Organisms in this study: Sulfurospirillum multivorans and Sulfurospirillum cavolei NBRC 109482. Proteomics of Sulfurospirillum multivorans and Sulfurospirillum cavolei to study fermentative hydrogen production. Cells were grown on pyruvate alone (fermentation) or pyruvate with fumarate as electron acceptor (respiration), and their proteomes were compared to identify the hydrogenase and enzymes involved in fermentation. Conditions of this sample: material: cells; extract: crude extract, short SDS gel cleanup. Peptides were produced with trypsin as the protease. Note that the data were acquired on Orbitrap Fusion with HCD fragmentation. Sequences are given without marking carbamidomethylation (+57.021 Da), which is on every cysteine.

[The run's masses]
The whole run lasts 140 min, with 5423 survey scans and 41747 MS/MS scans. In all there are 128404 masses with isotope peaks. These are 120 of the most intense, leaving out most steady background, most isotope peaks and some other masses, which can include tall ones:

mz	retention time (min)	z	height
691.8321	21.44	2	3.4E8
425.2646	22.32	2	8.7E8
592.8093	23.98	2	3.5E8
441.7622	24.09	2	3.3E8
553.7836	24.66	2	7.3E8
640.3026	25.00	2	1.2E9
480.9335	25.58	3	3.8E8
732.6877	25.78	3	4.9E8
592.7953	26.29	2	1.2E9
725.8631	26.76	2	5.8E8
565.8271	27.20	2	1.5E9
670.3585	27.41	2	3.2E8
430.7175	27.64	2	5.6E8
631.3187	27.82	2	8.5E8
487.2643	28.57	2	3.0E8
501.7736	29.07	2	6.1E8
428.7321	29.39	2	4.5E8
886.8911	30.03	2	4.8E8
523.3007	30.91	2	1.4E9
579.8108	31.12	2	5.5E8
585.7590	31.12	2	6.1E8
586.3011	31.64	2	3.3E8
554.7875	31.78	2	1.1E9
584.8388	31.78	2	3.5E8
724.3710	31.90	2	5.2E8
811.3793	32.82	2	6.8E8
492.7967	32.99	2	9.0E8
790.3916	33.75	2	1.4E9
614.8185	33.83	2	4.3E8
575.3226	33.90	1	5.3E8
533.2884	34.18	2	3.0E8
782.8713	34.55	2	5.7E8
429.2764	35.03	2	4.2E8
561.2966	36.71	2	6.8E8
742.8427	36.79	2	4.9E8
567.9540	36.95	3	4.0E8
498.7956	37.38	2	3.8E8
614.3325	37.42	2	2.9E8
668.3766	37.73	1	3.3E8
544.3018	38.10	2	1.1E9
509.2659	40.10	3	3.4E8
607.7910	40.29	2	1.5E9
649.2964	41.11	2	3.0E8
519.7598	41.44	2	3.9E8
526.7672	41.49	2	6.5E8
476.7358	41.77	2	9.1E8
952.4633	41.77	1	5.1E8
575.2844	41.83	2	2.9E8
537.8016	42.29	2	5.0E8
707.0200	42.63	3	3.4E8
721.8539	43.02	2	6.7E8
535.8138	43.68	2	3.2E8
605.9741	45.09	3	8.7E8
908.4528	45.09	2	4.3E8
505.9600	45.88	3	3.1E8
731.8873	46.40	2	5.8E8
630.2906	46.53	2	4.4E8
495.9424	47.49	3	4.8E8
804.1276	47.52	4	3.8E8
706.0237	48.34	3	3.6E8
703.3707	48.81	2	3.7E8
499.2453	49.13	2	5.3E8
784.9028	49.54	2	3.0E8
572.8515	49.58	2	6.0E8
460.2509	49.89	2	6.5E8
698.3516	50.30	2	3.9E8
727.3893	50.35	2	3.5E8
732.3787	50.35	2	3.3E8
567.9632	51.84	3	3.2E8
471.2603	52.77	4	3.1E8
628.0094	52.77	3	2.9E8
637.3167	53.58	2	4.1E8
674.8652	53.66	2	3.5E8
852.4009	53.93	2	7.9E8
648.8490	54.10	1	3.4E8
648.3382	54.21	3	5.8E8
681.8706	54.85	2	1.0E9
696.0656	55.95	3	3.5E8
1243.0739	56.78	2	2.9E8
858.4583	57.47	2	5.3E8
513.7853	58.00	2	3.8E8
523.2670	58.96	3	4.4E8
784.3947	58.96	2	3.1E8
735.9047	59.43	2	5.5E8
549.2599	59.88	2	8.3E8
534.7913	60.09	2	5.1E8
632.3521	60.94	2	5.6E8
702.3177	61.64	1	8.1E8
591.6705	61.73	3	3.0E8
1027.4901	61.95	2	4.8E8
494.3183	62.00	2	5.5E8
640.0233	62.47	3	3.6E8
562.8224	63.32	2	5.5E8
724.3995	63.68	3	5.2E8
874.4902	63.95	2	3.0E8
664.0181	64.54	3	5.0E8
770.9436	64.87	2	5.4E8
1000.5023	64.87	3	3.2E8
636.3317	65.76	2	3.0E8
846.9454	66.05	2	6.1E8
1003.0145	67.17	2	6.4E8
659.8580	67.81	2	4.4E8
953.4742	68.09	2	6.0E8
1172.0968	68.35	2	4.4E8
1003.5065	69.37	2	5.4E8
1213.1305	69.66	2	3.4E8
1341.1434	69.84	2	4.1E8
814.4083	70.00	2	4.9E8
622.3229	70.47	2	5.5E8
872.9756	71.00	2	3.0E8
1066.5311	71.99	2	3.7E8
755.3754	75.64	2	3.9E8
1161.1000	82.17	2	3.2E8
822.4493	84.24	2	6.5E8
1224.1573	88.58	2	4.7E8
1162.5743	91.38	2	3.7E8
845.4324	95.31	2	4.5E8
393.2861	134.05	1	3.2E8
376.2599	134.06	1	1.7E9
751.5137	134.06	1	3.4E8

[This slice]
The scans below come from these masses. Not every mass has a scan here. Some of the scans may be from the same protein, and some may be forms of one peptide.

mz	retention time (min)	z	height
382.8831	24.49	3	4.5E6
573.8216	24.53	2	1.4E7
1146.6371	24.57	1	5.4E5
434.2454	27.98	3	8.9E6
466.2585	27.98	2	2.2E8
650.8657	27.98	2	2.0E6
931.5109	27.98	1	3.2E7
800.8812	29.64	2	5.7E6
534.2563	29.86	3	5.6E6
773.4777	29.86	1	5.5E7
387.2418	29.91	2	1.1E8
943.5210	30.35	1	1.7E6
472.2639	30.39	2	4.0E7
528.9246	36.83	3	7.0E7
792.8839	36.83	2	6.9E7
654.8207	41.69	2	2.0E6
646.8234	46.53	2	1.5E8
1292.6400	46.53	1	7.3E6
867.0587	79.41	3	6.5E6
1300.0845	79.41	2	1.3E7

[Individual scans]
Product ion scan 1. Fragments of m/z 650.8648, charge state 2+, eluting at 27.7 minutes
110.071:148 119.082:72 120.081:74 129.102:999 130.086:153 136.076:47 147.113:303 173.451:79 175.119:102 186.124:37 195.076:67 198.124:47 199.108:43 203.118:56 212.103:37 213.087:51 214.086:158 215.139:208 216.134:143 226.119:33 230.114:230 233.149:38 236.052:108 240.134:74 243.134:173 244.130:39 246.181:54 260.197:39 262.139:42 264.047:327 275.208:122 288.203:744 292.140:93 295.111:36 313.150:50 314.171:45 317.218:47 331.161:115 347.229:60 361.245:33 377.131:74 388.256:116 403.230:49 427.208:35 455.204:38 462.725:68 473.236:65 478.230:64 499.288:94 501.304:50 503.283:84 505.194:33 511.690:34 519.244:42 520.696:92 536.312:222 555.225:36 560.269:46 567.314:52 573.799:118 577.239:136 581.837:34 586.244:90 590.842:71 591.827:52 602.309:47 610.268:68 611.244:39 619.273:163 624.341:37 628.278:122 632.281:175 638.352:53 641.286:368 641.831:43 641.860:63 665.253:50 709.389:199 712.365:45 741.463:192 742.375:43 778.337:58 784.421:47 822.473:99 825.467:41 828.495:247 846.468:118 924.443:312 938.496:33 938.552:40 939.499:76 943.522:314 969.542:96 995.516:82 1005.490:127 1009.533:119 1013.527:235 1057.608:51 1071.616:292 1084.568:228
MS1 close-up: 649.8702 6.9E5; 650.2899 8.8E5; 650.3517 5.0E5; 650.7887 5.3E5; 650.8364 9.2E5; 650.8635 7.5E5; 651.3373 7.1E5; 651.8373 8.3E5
Top candidate: TQKDSPLKDLR, probability 0.99
Peak annotations: 288.203 y2; 943.522 y8; 1071.616 y9; 828.495 y7; 1013.527 b9; 230.114 b2; 536.312 y9²⁺; 741.463 y6; 175.119 y1; 995.516 b9-H2O; 473.236 b4; 641.860 p-H2O²⁺; 591.827 y10-NH3²⁺; 213.087 b2-NH3; 403.230 y3; 560.269 b5; 212.103 b2-H2O
Likely also present: SKDFIAAYEKK/2 at m/z 650.35, with 147.113 y1; 216.134 b2; 275.208 y2; 331.161 b3; 478.230 b4; 567.314 y4; 638.352 y5; 709.389 y6; 822.473 y7; 969.542 y8; 1084.568 y9

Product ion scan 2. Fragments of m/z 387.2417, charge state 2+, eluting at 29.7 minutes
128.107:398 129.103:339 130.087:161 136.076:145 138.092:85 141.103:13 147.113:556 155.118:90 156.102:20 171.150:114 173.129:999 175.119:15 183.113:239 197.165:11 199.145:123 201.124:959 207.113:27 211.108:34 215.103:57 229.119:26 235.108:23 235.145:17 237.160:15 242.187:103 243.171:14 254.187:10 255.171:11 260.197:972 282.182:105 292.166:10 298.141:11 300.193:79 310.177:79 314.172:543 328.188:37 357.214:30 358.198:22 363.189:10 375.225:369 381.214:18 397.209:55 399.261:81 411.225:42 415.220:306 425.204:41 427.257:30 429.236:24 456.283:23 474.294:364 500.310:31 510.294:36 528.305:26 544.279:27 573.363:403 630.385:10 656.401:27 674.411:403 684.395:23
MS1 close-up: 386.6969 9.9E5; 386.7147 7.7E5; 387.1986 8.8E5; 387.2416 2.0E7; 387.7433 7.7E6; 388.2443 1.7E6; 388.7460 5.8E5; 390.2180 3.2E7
Top candidate: VTVVDIK, probability 0.99
Peak annotations: 173.129 a2; 260.197 y2; 201.124 b2; 147.113 y1; 314.172 internal VVD; 573.363 y5; 674.411 y6; 375.225 y3; 474.294 y4; 129.103 y1-H2O; 415.220 internal TVVD; 183.113 b2-H2O; 130.087 y1-NH3; 199.145 internal VV; 171.150 internal VV-CO; 282.182 b3-H2O; 242.187 y2-H2O; 399.261 b4; 300.193 b3; 215.103 internal VD; 328.188 internal VDI; 427.257 internal VVDI; 357.214 y3-H2O; 656.401 y6-H2O; 229.119 internal DI; 456.283 y4-H2O; 358.198 y3-NH3; 243.171 y2-NH3

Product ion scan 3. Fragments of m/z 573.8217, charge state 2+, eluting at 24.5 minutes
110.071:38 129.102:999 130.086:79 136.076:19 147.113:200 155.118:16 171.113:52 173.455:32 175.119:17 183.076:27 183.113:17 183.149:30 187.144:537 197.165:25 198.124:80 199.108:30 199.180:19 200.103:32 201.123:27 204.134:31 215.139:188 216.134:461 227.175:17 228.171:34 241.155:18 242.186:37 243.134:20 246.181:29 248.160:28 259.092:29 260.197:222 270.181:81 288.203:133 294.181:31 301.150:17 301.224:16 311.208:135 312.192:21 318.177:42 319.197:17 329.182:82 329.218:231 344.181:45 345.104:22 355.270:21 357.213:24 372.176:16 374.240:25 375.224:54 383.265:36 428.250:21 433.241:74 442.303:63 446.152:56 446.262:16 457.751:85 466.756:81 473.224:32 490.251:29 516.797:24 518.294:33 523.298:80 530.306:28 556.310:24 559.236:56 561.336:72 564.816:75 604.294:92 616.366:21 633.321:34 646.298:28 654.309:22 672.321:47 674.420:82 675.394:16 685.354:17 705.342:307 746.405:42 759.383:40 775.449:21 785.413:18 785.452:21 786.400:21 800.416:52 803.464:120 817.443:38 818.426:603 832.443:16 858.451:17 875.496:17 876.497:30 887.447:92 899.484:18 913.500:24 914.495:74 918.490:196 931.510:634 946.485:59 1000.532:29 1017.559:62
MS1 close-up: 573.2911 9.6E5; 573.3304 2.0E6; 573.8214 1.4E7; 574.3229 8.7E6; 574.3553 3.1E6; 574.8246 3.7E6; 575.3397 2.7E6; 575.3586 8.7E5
Top candidate: SKILTNDDLK, probability 0.99
Peak annotations: 129.102 y1-H2O; 931.510 y8; 818.426 y7; 187.144 internal LT-CO; 216.134 b2; 705.342 y6; 329.218 b3; 260.197 y2; 147.113 y1; 215.139 internal LT; 311.208 b3-H2O; 604.294 y5; 887.447 b8; 329.182 internal LTN; 198.124 b2-H2O; 130.086 y1-NH3; 564.816 p-H2O²⁺; 442.303 b4; 446.152 internal TNDD; 375.224 y3; 800.416 y7-H2O; 242.186 y2-H2O; 473.224 y4-NH3; 199.108 b2-NH3; 490.251 y4; 1000.532 b9; 530.306 y9²⁺; 913.500 y8-H2O; 357.213 y3-H2O; 345.104 internal NDD; 355.270 internal KIL; 312.192 b3-NH3; 199.180 internal IL-CO; 227.175 internal IL; 301.224 a3

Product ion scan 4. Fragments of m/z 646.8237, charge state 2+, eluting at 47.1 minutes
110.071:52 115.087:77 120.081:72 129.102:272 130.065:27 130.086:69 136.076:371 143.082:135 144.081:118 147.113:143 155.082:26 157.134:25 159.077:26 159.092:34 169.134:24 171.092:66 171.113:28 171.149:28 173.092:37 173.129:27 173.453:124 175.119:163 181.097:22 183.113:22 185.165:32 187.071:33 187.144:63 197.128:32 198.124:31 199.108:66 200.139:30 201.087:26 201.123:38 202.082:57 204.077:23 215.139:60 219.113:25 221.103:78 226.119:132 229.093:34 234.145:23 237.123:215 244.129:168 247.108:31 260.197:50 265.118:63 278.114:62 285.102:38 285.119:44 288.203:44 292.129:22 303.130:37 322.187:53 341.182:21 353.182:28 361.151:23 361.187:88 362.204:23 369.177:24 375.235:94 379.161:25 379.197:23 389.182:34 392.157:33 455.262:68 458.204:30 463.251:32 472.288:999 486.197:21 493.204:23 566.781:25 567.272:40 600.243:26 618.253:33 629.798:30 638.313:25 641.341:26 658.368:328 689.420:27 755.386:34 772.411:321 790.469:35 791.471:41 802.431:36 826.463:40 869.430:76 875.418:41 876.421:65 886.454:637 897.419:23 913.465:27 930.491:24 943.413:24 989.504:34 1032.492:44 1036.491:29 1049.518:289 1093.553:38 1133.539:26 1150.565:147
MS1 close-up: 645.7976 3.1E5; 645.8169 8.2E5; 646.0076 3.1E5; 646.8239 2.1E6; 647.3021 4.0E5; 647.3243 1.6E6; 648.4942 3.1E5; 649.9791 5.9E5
Top candidate: AATYNNWPSLR, probability 0.99
Peak annotations: 472.288 y4; 886.454 y7; 136.076 immonium Y; 658.368 y5; 772.411 y6; 1049.518 y8; 237.123 internal TY-CO; 244.129 b3; 175.119 y1; 1150.565 y9; 143.082 b2; 226.119 b3-H2O; 375.235 y3; 115.087 a2; 869.430 y7-NH3; 455.262 y4-NH3; 265.118 internal TY; 278.114 internal YN; 288.203 y2; 1032.492 y8-NH3; 567.272 y9-NH3²⁺; 201.123 internal SL; 173.092 internal AT; 159.092 immonium W; 389.182 b4-H2O; 755.386 y6-NH3; 229.093 internal NN; 392.157 internal YNN; 618.253 b6-NH3; 247.108 internal TY-H2O; 173.129 internal SL-CO; 1133.539 y9-NH3; 155.082 internal AT-H2O; 641.341 y5-NH3; 566.781 y9-H2O²⁺; 379.161 internal TYN; 638.313 p-NH3²⁺; 493.204 internal TYNN; 361.151 internal TYN-H2O; 183.113 internal SL-H2O

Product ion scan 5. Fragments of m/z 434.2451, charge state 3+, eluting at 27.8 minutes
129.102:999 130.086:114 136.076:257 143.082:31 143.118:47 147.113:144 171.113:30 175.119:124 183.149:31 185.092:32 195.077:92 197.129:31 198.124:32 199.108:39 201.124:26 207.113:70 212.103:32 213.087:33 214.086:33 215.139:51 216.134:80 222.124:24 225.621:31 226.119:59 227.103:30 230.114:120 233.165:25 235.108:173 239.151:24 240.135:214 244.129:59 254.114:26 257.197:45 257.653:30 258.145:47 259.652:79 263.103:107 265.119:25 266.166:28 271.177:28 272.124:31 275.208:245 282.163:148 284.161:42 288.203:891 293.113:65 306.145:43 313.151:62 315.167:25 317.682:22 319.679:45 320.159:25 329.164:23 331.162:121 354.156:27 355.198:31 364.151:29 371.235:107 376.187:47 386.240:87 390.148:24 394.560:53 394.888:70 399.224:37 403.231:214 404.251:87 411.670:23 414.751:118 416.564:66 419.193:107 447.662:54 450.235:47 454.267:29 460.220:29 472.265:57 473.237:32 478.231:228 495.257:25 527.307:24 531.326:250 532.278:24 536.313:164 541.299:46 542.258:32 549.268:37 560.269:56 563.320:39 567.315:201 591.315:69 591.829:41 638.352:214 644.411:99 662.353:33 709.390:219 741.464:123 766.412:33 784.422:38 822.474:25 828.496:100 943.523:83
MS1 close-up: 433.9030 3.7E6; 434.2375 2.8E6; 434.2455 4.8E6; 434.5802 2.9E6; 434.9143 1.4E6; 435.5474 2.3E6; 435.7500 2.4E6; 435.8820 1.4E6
The same neutral mass as scan 1, at another charge and at about the same time. Recurring here: that scan's b5, y1, y2, y3, y6, y7, y8 and y9²⁺.
Top candidate: TQKDSPLKDLR, probability 0.99
Peak annotations: 288.203 y2; 531.326 y4; 403.231 y3; 536.313 y9²⁺; 175.119 y1; 741.464 y6; 230.114 b2; 414.751 y7²⁺; 371.235 y6²⁺; 828.496 y7; 644.411 y5; 943.523 y8; 472.265 y8²⁺; 560.269 b5; 591.829 y10-NH3²⁺; 213.087 b2-NH3; 473.237 b4; 542.258 b5-H2O; 212.103 b2-H2O; 272.124 b5-NH3²⁺; 257.653 y4-NH3²⁺; 454.267 internal PLKD; 271.177 y2-NH3; 266.166 y4²⁺; 320.159 b6-H2O²⁺; 527.307 y9-H2O²⁺; 329.164 b6²⁺
Likely also present: SKDFIAAYEKK/3 at m/z 433.90, with 147.113 y1; 216.134 b2; 275.208 y2; 331.162 b3; 404.251 y3; 478.231 b4; 567.315 y4; 591.315 b5; 638.352 y5; 662.353 b6; 709.390 y6; 822.474 y7

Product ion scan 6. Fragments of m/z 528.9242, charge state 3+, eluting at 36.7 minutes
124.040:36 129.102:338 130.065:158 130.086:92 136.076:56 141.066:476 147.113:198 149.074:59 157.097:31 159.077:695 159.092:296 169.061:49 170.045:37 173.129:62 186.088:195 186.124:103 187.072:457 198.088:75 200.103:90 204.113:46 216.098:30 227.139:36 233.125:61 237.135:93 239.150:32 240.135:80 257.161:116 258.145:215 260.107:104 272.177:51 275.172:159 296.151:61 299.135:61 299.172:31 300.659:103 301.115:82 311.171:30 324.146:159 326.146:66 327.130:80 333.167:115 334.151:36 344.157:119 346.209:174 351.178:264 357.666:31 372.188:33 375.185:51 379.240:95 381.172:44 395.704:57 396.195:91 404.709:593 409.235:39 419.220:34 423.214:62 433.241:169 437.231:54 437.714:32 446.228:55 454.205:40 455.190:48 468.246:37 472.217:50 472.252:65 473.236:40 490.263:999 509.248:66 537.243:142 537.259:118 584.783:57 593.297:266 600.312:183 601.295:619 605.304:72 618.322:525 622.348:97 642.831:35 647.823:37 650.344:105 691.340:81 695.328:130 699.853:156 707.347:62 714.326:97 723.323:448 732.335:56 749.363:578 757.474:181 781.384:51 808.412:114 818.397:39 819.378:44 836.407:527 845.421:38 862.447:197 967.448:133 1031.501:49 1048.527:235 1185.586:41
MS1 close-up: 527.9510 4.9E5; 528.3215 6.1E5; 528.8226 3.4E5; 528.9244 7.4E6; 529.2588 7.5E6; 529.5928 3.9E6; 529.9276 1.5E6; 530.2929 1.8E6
Top candidate: GENVHWIMQGSAQK, probability 0.99
Peak annotations: 490.263 y5; 159.077 a2; 601.295 y6-NH3; 749.363 y7; 836.407 b7; 618.322 y6; 187.072 b2; 723.323 b6; 129.102 y1-H2O; 159.092 immonium W; 593.297 y10²⁺; 351.178 internal NVH; 1048.527 y9; 258.145 y2-NH3; 147.113 y1; 862.447 y8; 186.088 internal QG; 600.312 y6-H2O; 346.209 y3; 433.241 y4; 324.146 internal HW; 275.172 y2; 699.853 y12²⁺; 537.243 b5; 967.448 b8; 695.328 a6; 344.157 internal QGSA; 537.259 internal NVHW; 257.161 y2-H2O; 808.412 a7; 260.107 internal MQ; 300.659 y6-H2O²⁺; 237.135 internal VH; 130.086 y1-NH3; 200.103 internal AQ; 301.115 b3; 691.340 y12-NH3²⁺; 198.088 internal GSA-H2O; 509.248 a5; 472.252 y5-H2O; 423.214 y8-NH3²⁺; 296.151 internal HW-CO; 584.783 y10-NH3²⁺; 732.335 y7-NH3; 437.231 internal HWI; 375.185 y7²⁺; 169.061 b2-H2O; 1031.501 y9-NH3; 819.378 b7-NH3; 1185.586 y10; 473.236 y5-NH3; 818.397 b7-H2O; 845.421 y8-NH3; 642.831 y11²⁺; 216.098 internal GSA

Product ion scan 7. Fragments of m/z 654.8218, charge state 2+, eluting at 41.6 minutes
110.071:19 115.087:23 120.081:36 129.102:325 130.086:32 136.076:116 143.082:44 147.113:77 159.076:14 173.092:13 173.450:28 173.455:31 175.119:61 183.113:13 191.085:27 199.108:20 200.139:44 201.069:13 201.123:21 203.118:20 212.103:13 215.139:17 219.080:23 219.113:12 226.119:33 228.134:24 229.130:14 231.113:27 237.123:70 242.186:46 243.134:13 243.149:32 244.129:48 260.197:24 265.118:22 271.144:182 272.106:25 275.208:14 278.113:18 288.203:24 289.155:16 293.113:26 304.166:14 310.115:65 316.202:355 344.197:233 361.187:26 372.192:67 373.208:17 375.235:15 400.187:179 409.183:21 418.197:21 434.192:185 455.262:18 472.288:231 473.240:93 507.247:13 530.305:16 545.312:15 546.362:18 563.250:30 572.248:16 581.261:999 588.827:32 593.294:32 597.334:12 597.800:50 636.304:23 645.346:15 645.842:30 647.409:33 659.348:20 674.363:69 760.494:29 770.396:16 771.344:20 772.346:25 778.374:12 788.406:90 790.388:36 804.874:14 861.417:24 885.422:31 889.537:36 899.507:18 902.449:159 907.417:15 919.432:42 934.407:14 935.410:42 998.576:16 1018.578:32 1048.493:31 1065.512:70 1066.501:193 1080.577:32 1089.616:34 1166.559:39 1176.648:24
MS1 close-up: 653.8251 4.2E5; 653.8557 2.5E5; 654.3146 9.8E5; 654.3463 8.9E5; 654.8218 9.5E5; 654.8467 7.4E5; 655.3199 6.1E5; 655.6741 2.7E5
Relative to scan 4, the neutral mass is about 16.00 Da heavier. The peaks in common include scan 4's b2, b3, y1, y2, y3 and y4. Shifted by that mass: that scan's y5 to 674.363, y6 to 788.406, y7 to 902.449, y8 to 1065.512, y9 to 1166.559.
Top candidate: AATYNNW(+15.99)PSLR, probability 0.90
Peak annotations: 472.288 y4; 902.449 y7; 136.076 immonium Y; 788.406 y6; 1065.512 y8; 674.363 y5; 175.119 y1; 244.129 b3; 143.082 b2; 1166.559 y9; 226.119 b3-H2O; 885.422 y7-NH3; 1048.493 y8-NH3; 288.203 y2; 115.087 a2; 455.262 y4-NH3; 770.396 y6-H2O; 375.235 y3; 934.407 b8

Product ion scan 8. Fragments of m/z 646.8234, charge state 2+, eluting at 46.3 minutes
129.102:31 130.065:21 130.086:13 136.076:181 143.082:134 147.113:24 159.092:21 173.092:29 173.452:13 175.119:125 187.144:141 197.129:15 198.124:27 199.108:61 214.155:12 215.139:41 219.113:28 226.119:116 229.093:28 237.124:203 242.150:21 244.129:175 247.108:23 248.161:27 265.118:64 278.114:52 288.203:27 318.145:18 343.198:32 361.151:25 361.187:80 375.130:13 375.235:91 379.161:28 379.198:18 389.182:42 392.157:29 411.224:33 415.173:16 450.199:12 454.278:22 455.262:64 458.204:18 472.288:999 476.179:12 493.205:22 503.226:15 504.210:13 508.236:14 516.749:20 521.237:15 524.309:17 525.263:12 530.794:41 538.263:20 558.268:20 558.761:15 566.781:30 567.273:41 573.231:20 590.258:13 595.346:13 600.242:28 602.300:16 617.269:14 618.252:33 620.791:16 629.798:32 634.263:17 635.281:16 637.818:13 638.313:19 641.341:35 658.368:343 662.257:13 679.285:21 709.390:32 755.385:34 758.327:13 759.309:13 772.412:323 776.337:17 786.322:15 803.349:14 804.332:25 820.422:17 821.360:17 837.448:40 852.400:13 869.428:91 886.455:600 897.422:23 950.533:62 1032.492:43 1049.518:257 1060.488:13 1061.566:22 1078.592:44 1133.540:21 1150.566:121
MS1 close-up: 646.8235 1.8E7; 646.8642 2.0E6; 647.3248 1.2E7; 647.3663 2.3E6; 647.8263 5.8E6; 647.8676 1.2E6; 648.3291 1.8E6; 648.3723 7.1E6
Same precursor as scan 4. The peaks in common include scan 4's y2, y3, y4, y5, y6, y7, y8 and y9.
Top candidate: AATYNNWPSLR, probability 0.99
Peak annotations: 472.288 y4; 886.455 y7; 658.368 y5; 772.412 y6; 1049.518 y8; 237.124 internal TY-CO; 136.076 immonium Y; 244.129 b3; 143.082 b2; 175.119 y1; 1150.566 y9; 226.119 b3-H2O; 375.235 y3; 869.428 y7-NH3; 455.262 y4-NH3; 265.118 internal TY; 278.114 internal YN; 1032.492 y8-NH3; 389.182 b4-H2O; 567.273 y9-NH3²⁺; 641.341 y5-NH3; 755.385 y6-NH3; 618.252 b6-NH3; 566.781 y9-H2O²⁺; 392.157 internal YNN; 173.092 internal AT; 229.093 internal NN; 379.161 internal TYN; 288.203 y2; 804.332 b7-NH3; 361.151 internal TYN-H2O; 247.108 internal TY-H2O; 454.278 y4-H2O; 493.205 internal TYNN; 1133.540 y9-NH3; 159.092 immonium W; 516.749 y8-NH3²⁺; 638.313 p-NH3²⁺; 821.360 b7; 415.173 internal NNW; 635.281 b6; 602.300 y10-H2O²⁺; 503.226 b5-H2O; 521.237 b5; 803.349 b7-H2O; 617.269 b6-H2O; 637.818 p-H2O²⁺; 504.210 b5-NH3; 525.263 y8²⁺; 450.199 internal ATYN

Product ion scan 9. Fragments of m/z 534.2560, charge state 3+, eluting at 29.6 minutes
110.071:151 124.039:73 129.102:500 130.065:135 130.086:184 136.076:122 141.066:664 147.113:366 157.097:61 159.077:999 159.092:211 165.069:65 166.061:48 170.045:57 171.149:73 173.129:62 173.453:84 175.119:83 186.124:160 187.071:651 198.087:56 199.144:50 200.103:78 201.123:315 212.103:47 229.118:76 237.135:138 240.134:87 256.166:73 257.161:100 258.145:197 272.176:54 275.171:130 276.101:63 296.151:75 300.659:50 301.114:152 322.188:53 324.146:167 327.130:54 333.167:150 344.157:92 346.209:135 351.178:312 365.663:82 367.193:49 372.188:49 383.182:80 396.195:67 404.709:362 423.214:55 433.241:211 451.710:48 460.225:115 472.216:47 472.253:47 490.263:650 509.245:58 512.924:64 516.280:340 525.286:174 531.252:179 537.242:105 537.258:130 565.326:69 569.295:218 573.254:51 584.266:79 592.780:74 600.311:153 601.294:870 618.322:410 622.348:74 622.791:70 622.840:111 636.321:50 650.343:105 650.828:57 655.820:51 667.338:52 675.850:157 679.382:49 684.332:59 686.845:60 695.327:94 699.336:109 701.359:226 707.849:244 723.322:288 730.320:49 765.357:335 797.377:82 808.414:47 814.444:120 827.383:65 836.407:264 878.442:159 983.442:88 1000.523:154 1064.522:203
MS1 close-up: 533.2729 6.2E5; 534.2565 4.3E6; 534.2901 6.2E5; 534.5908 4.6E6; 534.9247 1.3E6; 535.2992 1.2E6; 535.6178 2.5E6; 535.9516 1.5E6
Compared with scan 6, the neutral mass is about 16.00 Da heavier. The peaks in common include that scan's b6, b7, y1, y2, y3, y4, y5 and y6. Shifted by that mass, divided by the ion's charge: scan 6's b8 to 983.442, y7 to 765.357, y7²⁺ to 383.182, y8 to 878.442, y9 to 1064.522.
Top candidate: GENVHWIM(+15.99)QGSAQK, probability 0.99
Peak annotations: 159.077 a2; 601.294 y10²⁺; 187.071 b2; 490.263 y5; 129.102 y1-H2O; 618.322 y6; 147.113 y1; 765.357 y7; 351.178 internal NVH; 723.322 b6; 836.407 b7; 707.849 y12²⁺; 701.359 y7-CH4SO; 569.295 y10-CH4SO²⁺; 433.241 y4; 159.092 immonium W; 1064.522 y9; 258.145 y2-NH3; 130.086 y1-NH3; 324.146 internal HW; 878.442 y8; 675.850 y12-CH4SO²⁺; 1000.523 y9-CH4SO; 600.311 y6-H2O; 301.114 b3; 110.071 immonium H; 237.135 internal VH; 346.209 y3; 537.258 internal NVHW; 275.171 y2; 814.444 y8-CH4SO; 699.336 y12-NH3²⁺; 537.242 b5; 257.161 y2-H2O; 695.327 a6; 344.157 internal QGSA; 983.442 b8; 383.182 y7²⁺; 584.266 internal HWIM(+15.99); 200.103 internal AQ; 296.151 internal HW-CO; 592.780 y10-NH3²⁺; 512.924 p-CH4SO³⁺; 276.101 internal M(+15.99)Q; 509.245 a5; 650.828 y11²⁺; 423.214 internal VHW; 300.659 y6-H2O²⁺; 808.414 a7; 472.253 y5-H2O

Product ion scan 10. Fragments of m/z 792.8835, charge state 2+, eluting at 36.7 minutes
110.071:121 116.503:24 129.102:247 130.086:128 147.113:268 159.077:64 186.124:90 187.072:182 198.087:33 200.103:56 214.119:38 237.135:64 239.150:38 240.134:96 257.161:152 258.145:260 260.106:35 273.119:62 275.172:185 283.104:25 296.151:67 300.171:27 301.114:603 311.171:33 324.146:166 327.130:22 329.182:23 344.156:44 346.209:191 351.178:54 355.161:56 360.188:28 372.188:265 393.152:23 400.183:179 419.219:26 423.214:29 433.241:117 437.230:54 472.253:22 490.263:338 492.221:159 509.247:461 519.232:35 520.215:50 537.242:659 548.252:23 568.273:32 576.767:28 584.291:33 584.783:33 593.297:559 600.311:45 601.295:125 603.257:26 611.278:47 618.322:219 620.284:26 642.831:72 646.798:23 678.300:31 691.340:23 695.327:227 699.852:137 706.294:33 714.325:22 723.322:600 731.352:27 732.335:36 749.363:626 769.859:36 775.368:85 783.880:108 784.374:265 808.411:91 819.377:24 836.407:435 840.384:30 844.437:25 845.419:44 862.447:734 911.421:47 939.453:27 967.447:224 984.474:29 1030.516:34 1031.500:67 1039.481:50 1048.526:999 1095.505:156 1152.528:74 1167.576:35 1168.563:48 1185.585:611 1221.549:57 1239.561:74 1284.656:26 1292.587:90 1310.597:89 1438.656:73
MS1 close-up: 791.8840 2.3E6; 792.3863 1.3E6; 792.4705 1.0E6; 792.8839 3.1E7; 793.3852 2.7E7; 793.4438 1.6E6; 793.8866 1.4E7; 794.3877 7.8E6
Same neutral mass as scan 6, in a different charge state and at about the same time. The peaks in common include scan 6's y6, y7, y8, y9, y10, y10²⁺, y11²⁺ and y12²⁺.
Top candidate: GENVHWIMQGSAQK, probability 0.99
Peak annotations: 1048.526 y9; 862.447 y8; 537.242 b5; 749.363 y7; 1185.585 y10; 301.114 b3; 723.322 b6; 593.297 y10²⁺; 509.247 a5; 836.407 b7; 490.263 y5; 147.113 y1; 372.188 a4; 784.374 p-NH3²⁺; 258.145 y2-NH3; 129.102 y1-H2O; 695.327 a6; 967.447 b8; 618.322 y6; 346.209 y3; 275.172 y2; 187.072 b2; 400.183 b4; 324.146 internal HW; 1095.505 b9; 257.161 y2-H2O; 699.852 y12²⁺; 130.086 y1-NH3; 601.295 y6-NH3; 110.071 immonium H; 433.241 y4; 783.880 p-H2O²⁺; 808.411 a7; 186.124 internal NV-CO; 1292.587 b12-H2O; 1310.597 b12; 1239.561 b11; 1152.528 b10; 1438.656 b13; 642.831 y11²⁺; 1031.500 y9-NH3; 296.151 internal HW-CO; 159.077 a2; 237.135 internal VH; 273.119 a3; 1221.549 b11-H2O; 200.103 internal AQ; 351.178 internal NVH; 437.230 internal HWI; 520.215 b5-NH3; 1168.563 y10-NH3; 611.278 b11-H2O²⁺; 600.311 y6-H2O; 344.156 internal QGSA; 845.419 y8-NH3; 214.119 internal NV; 732.335 y7-NH3; 1167.576 y10-H2O; 519.232 b5-H2O; 260.106 internal MQ; 1030.516 y9-H2O; 706.294 b6-NH3; 584.291 y10-H2O²⁺; 584.783 y10-NH3²⁺; 568.273 internal HWIM; 423.214 y8-NH3²⁺; 576.767 b10²⁺; 731.352 y7-H2O; 300.171 internal WI; 939.453 a8; 620.284 b11²⁺; 1284.656 y11; 283.104 b3-H2O; 844.437 y8-H2O; 819.377 b7-NH3; 329.182 y3-NH3; 691.340 y12-NH3²⁺; 548.252 b9²⁺; 646.798 b12-H2O²⁺; 472.253 y5-H2O

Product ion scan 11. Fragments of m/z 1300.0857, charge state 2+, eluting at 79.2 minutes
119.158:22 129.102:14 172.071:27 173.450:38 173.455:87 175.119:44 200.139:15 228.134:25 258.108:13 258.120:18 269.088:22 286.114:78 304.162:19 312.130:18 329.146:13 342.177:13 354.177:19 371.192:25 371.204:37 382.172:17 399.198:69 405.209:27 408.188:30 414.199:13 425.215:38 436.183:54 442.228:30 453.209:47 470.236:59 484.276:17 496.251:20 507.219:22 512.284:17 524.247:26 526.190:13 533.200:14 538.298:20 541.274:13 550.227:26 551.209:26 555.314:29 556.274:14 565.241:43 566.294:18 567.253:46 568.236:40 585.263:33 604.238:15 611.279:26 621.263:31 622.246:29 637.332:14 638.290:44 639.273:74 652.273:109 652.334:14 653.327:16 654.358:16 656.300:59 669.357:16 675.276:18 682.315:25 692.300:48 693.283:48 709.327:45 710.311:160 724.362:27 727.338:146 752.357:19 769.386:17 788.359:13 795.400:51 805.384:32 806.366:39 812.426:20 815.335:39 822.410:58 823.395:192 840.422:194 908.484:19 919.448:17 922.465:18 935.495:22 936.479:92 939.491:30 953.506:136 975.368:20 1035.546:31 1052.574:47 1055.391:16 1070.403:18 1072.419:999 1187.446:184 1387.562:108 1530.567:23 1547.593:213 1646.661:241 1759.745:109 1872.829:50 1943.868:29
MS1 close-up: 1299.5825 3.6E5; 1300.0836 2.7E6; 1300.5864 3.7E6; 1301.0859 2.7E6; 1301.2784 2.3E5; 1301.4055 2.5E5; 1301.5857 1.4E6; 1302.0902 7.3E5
Top candidate: GNNLADAALIVCSLDPCYSCTER, probability 0.98
Peak annotations: 1072.419 y8; 1646.661 y13; 1547.593 y12; 840.422 b9; 823.395 b9-NH3; 1187.446 y9; 710.311 b8-NH3; 727.338 b8; 953.506 b10; 1759.745 y14; 652.273 y5; 1387.562 y11; 936.479 b10-NH3; 286.114 b3; 639.273 b7-NH3; 399.198 b4; 470.236 b5; 656.300 b7; 822.410 b9-H2O; 1872.829 y15; 453.209 b5-NH3; 1052.574 b11; 567.253 b6-H2O; 709.327 b8-H2O; 638.290 b7-H2O; 175.119 y1; 565.241 y4; 568.236 b6-NH3; 815.335 y6; 371.204 a4; 585.263 b6; 1035.546 b11-NH3; 1943.868 y16; 405.209 y3; 172.071 b2; 228.134 internal NL; 371.192 internal LADA; 1530.567 y12-NH3; 935.495 b10-H2O; 269.088 b3-NH3; 975.368 y7; 812.426 a9; 304.162 y2; 258.120 a3; 382.172 b4-NH3; 1055.391 y8-NH3; 200.139 internal NL-CO; 329.146 internal ADAA; 258.108 internal ADA; 414.199 internal NLAD; 342.177 internal NNL

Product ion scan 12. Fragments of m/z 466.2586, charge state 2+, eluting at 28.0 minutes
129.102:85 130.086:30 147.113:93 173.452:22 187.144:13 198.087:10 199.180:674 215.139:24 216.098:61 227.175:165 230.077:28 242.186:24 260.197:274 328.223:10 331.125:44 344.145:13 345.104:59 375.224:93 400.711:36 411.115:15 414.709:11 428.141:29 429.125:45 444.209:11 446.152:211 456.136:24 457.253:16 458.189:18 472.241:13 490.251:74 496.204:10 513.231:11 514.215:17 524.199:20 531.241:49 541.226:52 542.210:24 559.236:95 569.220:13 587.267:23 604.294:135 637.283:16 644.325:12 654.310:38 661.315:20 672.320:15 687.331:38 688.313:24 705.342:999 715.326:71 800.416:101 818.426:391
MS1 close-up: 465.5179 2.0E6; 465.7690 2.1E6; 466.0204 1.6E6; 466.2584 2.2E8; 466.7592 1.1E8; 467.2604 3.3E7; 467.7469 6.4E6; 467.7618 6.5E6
Compared with scan 3, this peptide measures about 215.13 Da lighter. The peaks in common include that scan's y1, y2, y3, y4, y5, y6 and y7. Moved by the same mass: that scan's b4 to 227.175 (b2 here), b8 to 672.320 (b6 here).
Top candidate: ILTNDDLK, probability 0.99
Peak annotations: 705.342 y6; 199.180 a2; 818.426 y7; 260.197 y2; 446.152 internal TNDD; 227.175 b2; 604.294 y5; 800.416 y7-H2O; 147.113 y1; 375.224 y3; 129.102 y1-H2O; 490.251 y4; 216.098 internal TN; 345.104 internal NDD; 331.125 internal TND; 687.331 y6-H2O; 654.310 b6-H2O; 400.711 y7-H2O²⁺; 130.086 y1-NH3; 230.077 internal ND; 688.313 y6-NH3; 215.139 internal LT; 242.186 y2-H2O; 587.267 y5-NH3; 458.189 internal NDDL; 457.253 p-H2O²⁺; 672.320 b6; 187.144 internal LT-CO; 472.241 y4-H2O; 344.145 internal DDL; 644.325 a6; 444.209 internal LTND; 328.223 b3; 198.087 internal TN-H2O

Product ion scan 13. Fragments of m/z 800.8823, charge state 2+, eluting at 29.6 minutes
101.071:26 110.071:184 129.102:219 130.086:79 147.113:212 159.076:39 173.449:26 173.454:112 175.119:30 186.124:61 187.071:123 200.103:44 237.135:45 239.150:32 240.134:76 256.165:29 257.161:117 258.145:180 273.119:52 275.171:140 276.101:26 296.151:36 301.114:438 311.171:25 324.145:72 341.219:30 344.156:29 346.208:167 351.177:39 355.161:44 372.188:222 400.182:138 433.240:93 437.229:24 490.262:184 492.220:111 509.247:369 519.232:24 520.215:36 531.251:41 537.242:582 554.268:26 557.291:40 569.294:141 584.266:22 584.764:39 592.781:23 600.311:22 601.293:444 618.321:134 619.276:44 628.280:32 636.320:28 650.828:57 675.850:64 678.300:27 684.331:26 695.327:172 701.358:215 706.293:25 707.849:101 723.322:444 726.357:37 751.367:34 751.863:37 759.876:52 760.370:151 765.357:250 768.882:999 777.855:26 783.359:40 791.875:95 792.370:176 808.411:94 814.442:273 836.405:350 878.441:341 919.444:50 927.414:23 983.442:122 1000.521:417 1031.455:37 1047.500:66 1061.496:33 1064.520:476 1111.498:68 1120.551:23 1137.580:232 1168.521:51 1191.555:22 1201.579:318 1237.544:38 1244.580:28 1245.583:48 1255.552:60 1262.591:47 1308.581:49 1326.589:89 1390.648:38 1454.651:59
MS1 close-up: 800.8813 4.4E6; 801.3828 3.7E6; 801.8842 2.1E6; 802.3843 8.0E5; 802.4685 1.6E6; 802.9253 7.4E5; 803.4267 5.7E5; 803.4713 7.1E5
Same neutral mass as scan 9, in a different charge state and at about the same time. Recurring here: that scan's y5, y6, y7, y8, y9, y10²⁺, y11²⁺ and y12²⁺.
Top candidate: GENVHWIM(+15.99)QGSAQK, probability 0.99
Peak annotations: 768.882 p-CH4SO²⁺; 537.242 b5; 1064.520 y9; 601.293 y10²⁺; 723.322 b6; 301.114 b3; 1000.521 y9-CH4SO; 509.247 a5; 836.405 b7; 878.441 y8; 1201.579 y10; 814.442 y8-CH4SO; 765.357 y7; 1137.580 y10-CH4SO; 372.188 a4; 129.102 y1-H2O; 701.358 y7-CH4SO; 147.113 y1; 490.262 y5; 110.071 immonium H; 258.145 y2-NH3; 792.370 p-NH3²⁺; 695.327 a6; 346.208 y3; 569.294 y10-CH4SO²⁺; 275.171 y2; 400.182 b4; 618.321 y6; 187.071 b2; 983.442 b8; 257.161 y2-H2O; 492.220 b8²⁺; 707.849 y12²⁺; 791.875 p-H2O²⁺; 808.411 a7; 433.240 y4; 1326.589 b12; 130.086 y1-NH3; 324.145 internal HW; 1111.498 b9; 1047.500 y9-NH3; 675.850 y12-CH4SO²⁺; 1255.552 b11; 1454.651 b13; 650.828 y11²⁺; 273.119 a3; 1168.521 b10; 919.444 b8-CH4SO; 1308.581 b12-H2O; 1262.591 b12-CH4SO; 237.135 internal VH; 619.276 b11-H2O²⁺; 200.103 internal AQ; 351.177 internal NVH; 584.764 b10²⁺; 159.076 a2; 1390.648 b13-CH4SO; 1237.544 b11-H2O; 296.151 internal HW-CO; 520.215 b5-NH3; 628.280 b11²⁺; 344.156 internal QGSA; 101.071 immonium Q; 276.101 internal M(+15.99)Q; 706.293 b6-NH3; 437.229 internal HWI; 519.232 b5-H2O; 592.781 y10-NH3²⁺; 584.266 internal HWIM(+15.99); 600.311 y6-H2O; 1191.555 b11-CH4SO

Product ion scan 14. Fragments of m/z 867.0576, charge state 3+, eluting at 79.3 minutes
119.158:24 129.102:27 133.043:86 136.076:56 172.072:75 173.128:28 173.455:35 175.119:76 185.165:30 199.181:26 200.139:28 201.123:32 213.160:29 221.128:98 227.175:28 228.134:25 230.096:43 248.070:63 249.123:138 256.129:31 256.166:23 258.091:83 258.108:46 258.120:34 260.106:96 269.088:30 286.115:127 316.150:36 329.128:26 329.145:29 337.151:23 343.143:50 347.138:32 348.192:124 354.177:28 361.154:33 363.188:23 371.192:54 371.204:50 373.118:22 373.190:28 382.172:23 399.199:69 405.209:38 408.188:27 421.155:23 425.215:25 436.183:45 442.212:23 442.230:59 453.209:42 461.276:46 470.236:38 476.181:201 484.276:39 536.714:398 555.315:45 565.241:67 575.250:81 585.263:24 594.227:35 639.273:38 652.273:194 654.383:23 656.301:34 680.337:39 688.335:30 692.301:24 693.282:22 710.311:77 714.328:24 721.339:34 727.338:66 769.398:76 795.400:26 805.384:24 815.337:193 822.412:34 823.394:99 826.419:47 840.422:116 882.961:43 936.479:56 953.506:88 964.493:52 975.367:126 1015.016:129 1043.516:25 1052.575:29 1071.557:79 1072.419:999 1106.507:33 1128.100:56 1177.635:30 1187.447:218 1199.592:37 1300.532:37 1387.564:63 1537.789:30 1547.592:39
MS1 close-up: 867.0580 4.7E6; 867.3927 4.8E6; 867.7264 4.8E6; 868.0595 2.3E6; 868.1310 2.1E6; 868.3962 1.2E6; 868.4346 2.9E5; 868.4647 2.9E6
Same neutral mass as scan 11, in a different charge state and at about the same time. The peaks in common include scan 11's y4, y5, y6, y7, y8, y9, y11 and y12.
Top candidate: GNNLADAALIVCSLDPCYSCTER, probability 0.99
Peak annotations: 1072.419 y8; 536.714 y8²⁺; 1187.447 y9; 476.181 internal CSLD; 652.273 y5; 815.337 y6; 286.115 b3; 975.367 y7; 840.422 b9; 823.394 b9-NH3; 260.106 internal VC; 953.506 b10; 133.043 immonium C(cam); 258.091 internal PC; 710.311 b8-NH3; 175.119 y1; 172.072 b2; 399.199 b4; 565.241 y4; 727.338 b8; 248.070 internal CS; 1387.564 y11; 136.076 immonium Y; 936.479 b10-NH3; 371.192 internal LADA; 343.143 internal CSL-H2O; 371.204 a4; 258.108 internal ADA; 230.096 internal PC-CO; 453.209 b5-NH3; 1547.592 y12; 470.236 b5; 405.209 y3; 639.273 b7-NH3; 1300.532 y10; 316.150 internal SLD; 594.227 y9²⁺; 258.120 a3; 822.412 b9-H2O; 656.301 b7; 361.154 internal CSL; 347.138 internal VCS; 201.123 internal SL; 269.088 b3-NH3; 185.165 internal IV-CO; 213.160 internal IV; 1052.575 b11; 329.145 internal ADAA; 173.128 internal SL-CO; 227.175 internal LI; 200.139 internal NL-CO; 373.190 internal IVC; 199.181 internal LI-CO; 329.128 internal VCS-H2O; 228.134 internal NL; 585.263 b6; 256.166 internal AAL; 421.155 internal PCY; 382.172 b4-NH3; 373.118 internal DPC

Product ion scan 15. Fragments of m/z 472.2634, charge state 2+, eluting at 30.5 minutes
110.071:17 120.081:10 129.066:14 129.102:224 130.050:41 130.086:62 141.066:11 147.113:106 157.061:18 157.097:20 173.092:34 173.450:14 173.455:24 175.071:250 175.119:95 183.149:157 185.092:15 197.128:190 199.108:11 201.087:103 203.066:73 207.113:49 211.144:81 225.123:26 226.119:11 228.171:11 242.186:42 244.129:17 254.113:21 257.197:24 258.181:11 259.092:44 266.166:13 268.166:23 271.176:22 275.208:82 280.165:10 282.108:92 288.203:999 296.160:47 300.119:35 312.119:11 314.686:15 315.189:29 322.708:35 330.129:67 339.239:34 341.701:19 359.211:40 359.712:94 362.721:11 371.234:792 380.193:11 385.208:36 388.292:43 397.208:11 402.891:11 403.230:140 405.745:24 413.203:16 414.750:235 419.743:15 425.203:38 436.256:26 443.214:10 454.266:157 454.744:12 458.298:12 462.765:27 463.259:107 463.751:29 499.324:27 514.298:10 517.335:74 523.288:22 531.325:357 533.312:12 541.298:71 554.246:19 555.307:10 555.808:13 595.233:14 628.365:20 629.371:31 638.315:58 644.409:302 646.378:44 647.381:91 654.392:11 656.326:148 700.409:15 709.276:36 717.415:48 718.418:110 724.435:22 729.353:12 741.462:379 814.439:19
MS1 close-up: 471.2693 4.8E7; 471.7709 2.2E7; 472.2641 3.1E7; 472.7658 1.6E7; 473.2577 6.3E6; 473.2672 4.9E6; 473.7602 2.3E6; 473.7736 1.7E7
Compared with scan 5, the neutral mass is about 357.20 Da lighter. Recurring here: scan 5's y2, y3, y4, y4²⁺, y5, y6, y6²⁺ and y7²⁺. Shifted by that mass: scan 5's b5 to 203.066 (b2 here).
Top candidate: DSPLKDLR, probability 0.99
Peak annotations: 288.203 y2; 371.234 y6²⁺; 741.462 y6; 531.325 y4; 644.409 y5; 175.071 a2; 414.750 y7²⁺; 183.149 internal PL-CO; 454.266 internal PLKD; 656.326 b6; 403.230 y3; 463.259 p-H2O²⁺; 175.119 y1; 282.108 b3-H2O; 211.144 internal PL; 203.066 b2; 541.298 b5; 638.315 b6-H2O; 242.186 internal LK; 385.208 b7²⁺; 300.119 b3; 322.708 y5²⁺; 339.239 internal PLK; 463.751 p-NH3²⁺; 405.745 y7-H2O²⁺; 724.435 y6-NH3; 271.176 y2-NH3; 523.288 b5-H2O; 157.097 internal SP-CO; 244.129 internal KD; 413.203 b4; 185.092 internal SP; 266.166 y4²⁺; 362.721 y6-NH3²⁺; 514.298 y4-NH3

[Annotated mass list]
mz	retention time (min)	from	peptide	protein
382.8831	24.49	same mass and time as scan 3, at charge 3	SKILTNDDLK	hyfG
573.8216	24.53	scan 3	SKILTNDDLK	hyfG
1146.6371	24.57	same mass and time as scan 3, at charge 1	SKILTNDDLK	hyfG
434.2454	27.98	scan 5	TQKDSPLKDLR	hyfG
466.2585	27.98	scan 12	ILTNDDLK	hyfG
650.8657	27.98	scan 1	TQKDSPLKDLR	hyfG
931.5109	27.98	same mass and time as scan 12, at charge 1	ILTNDDLK	hyfG
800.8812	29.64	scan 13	GENVHWIM(+15.99)QGSAQK	hyfG
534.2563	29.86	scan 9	GENVHWIM(+15.99)QGSAQK	hyfG
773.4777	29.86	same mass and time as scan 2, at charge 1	VTVVDIK	hyfG
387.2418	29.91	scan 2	VTVVDIK	hyfG
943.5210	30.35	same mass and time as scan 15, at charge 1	DSPLKDLR	hyfG
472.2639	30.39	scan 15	DSPLKDLR	hyfG
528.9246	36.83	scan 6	GENVHWIMQGSAQK	hyfG
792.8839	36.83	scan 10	GENVHWIMQGSAQK	hyfG
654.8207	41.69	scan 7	AATYNNW(+15.99)PSLR	hyfG
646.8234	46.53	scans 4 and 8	AATYNNWPSLR	hyfG
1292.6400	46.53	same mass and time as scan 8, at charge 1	AATYNNWPSLR	hyfG
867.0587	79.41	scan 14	GNNLADAALIVCSLDPCYSCTER	hyfG
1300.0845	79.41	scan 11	GNNLADAALIVCSLDPCYSCTER	hyfG

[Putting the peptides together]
- Scans 1, 2, 3, 4, 5, 6, 7, 8, 9, 10, 11, 12, 13, 14 and 15: 8 peptides of Hydrogenase-4 component G, large subunit (hyfG, A0AA86ANG5). These scans cover residues 486-499, 507-517, 522-551, 555-564 and 569-579 of its 579 residues.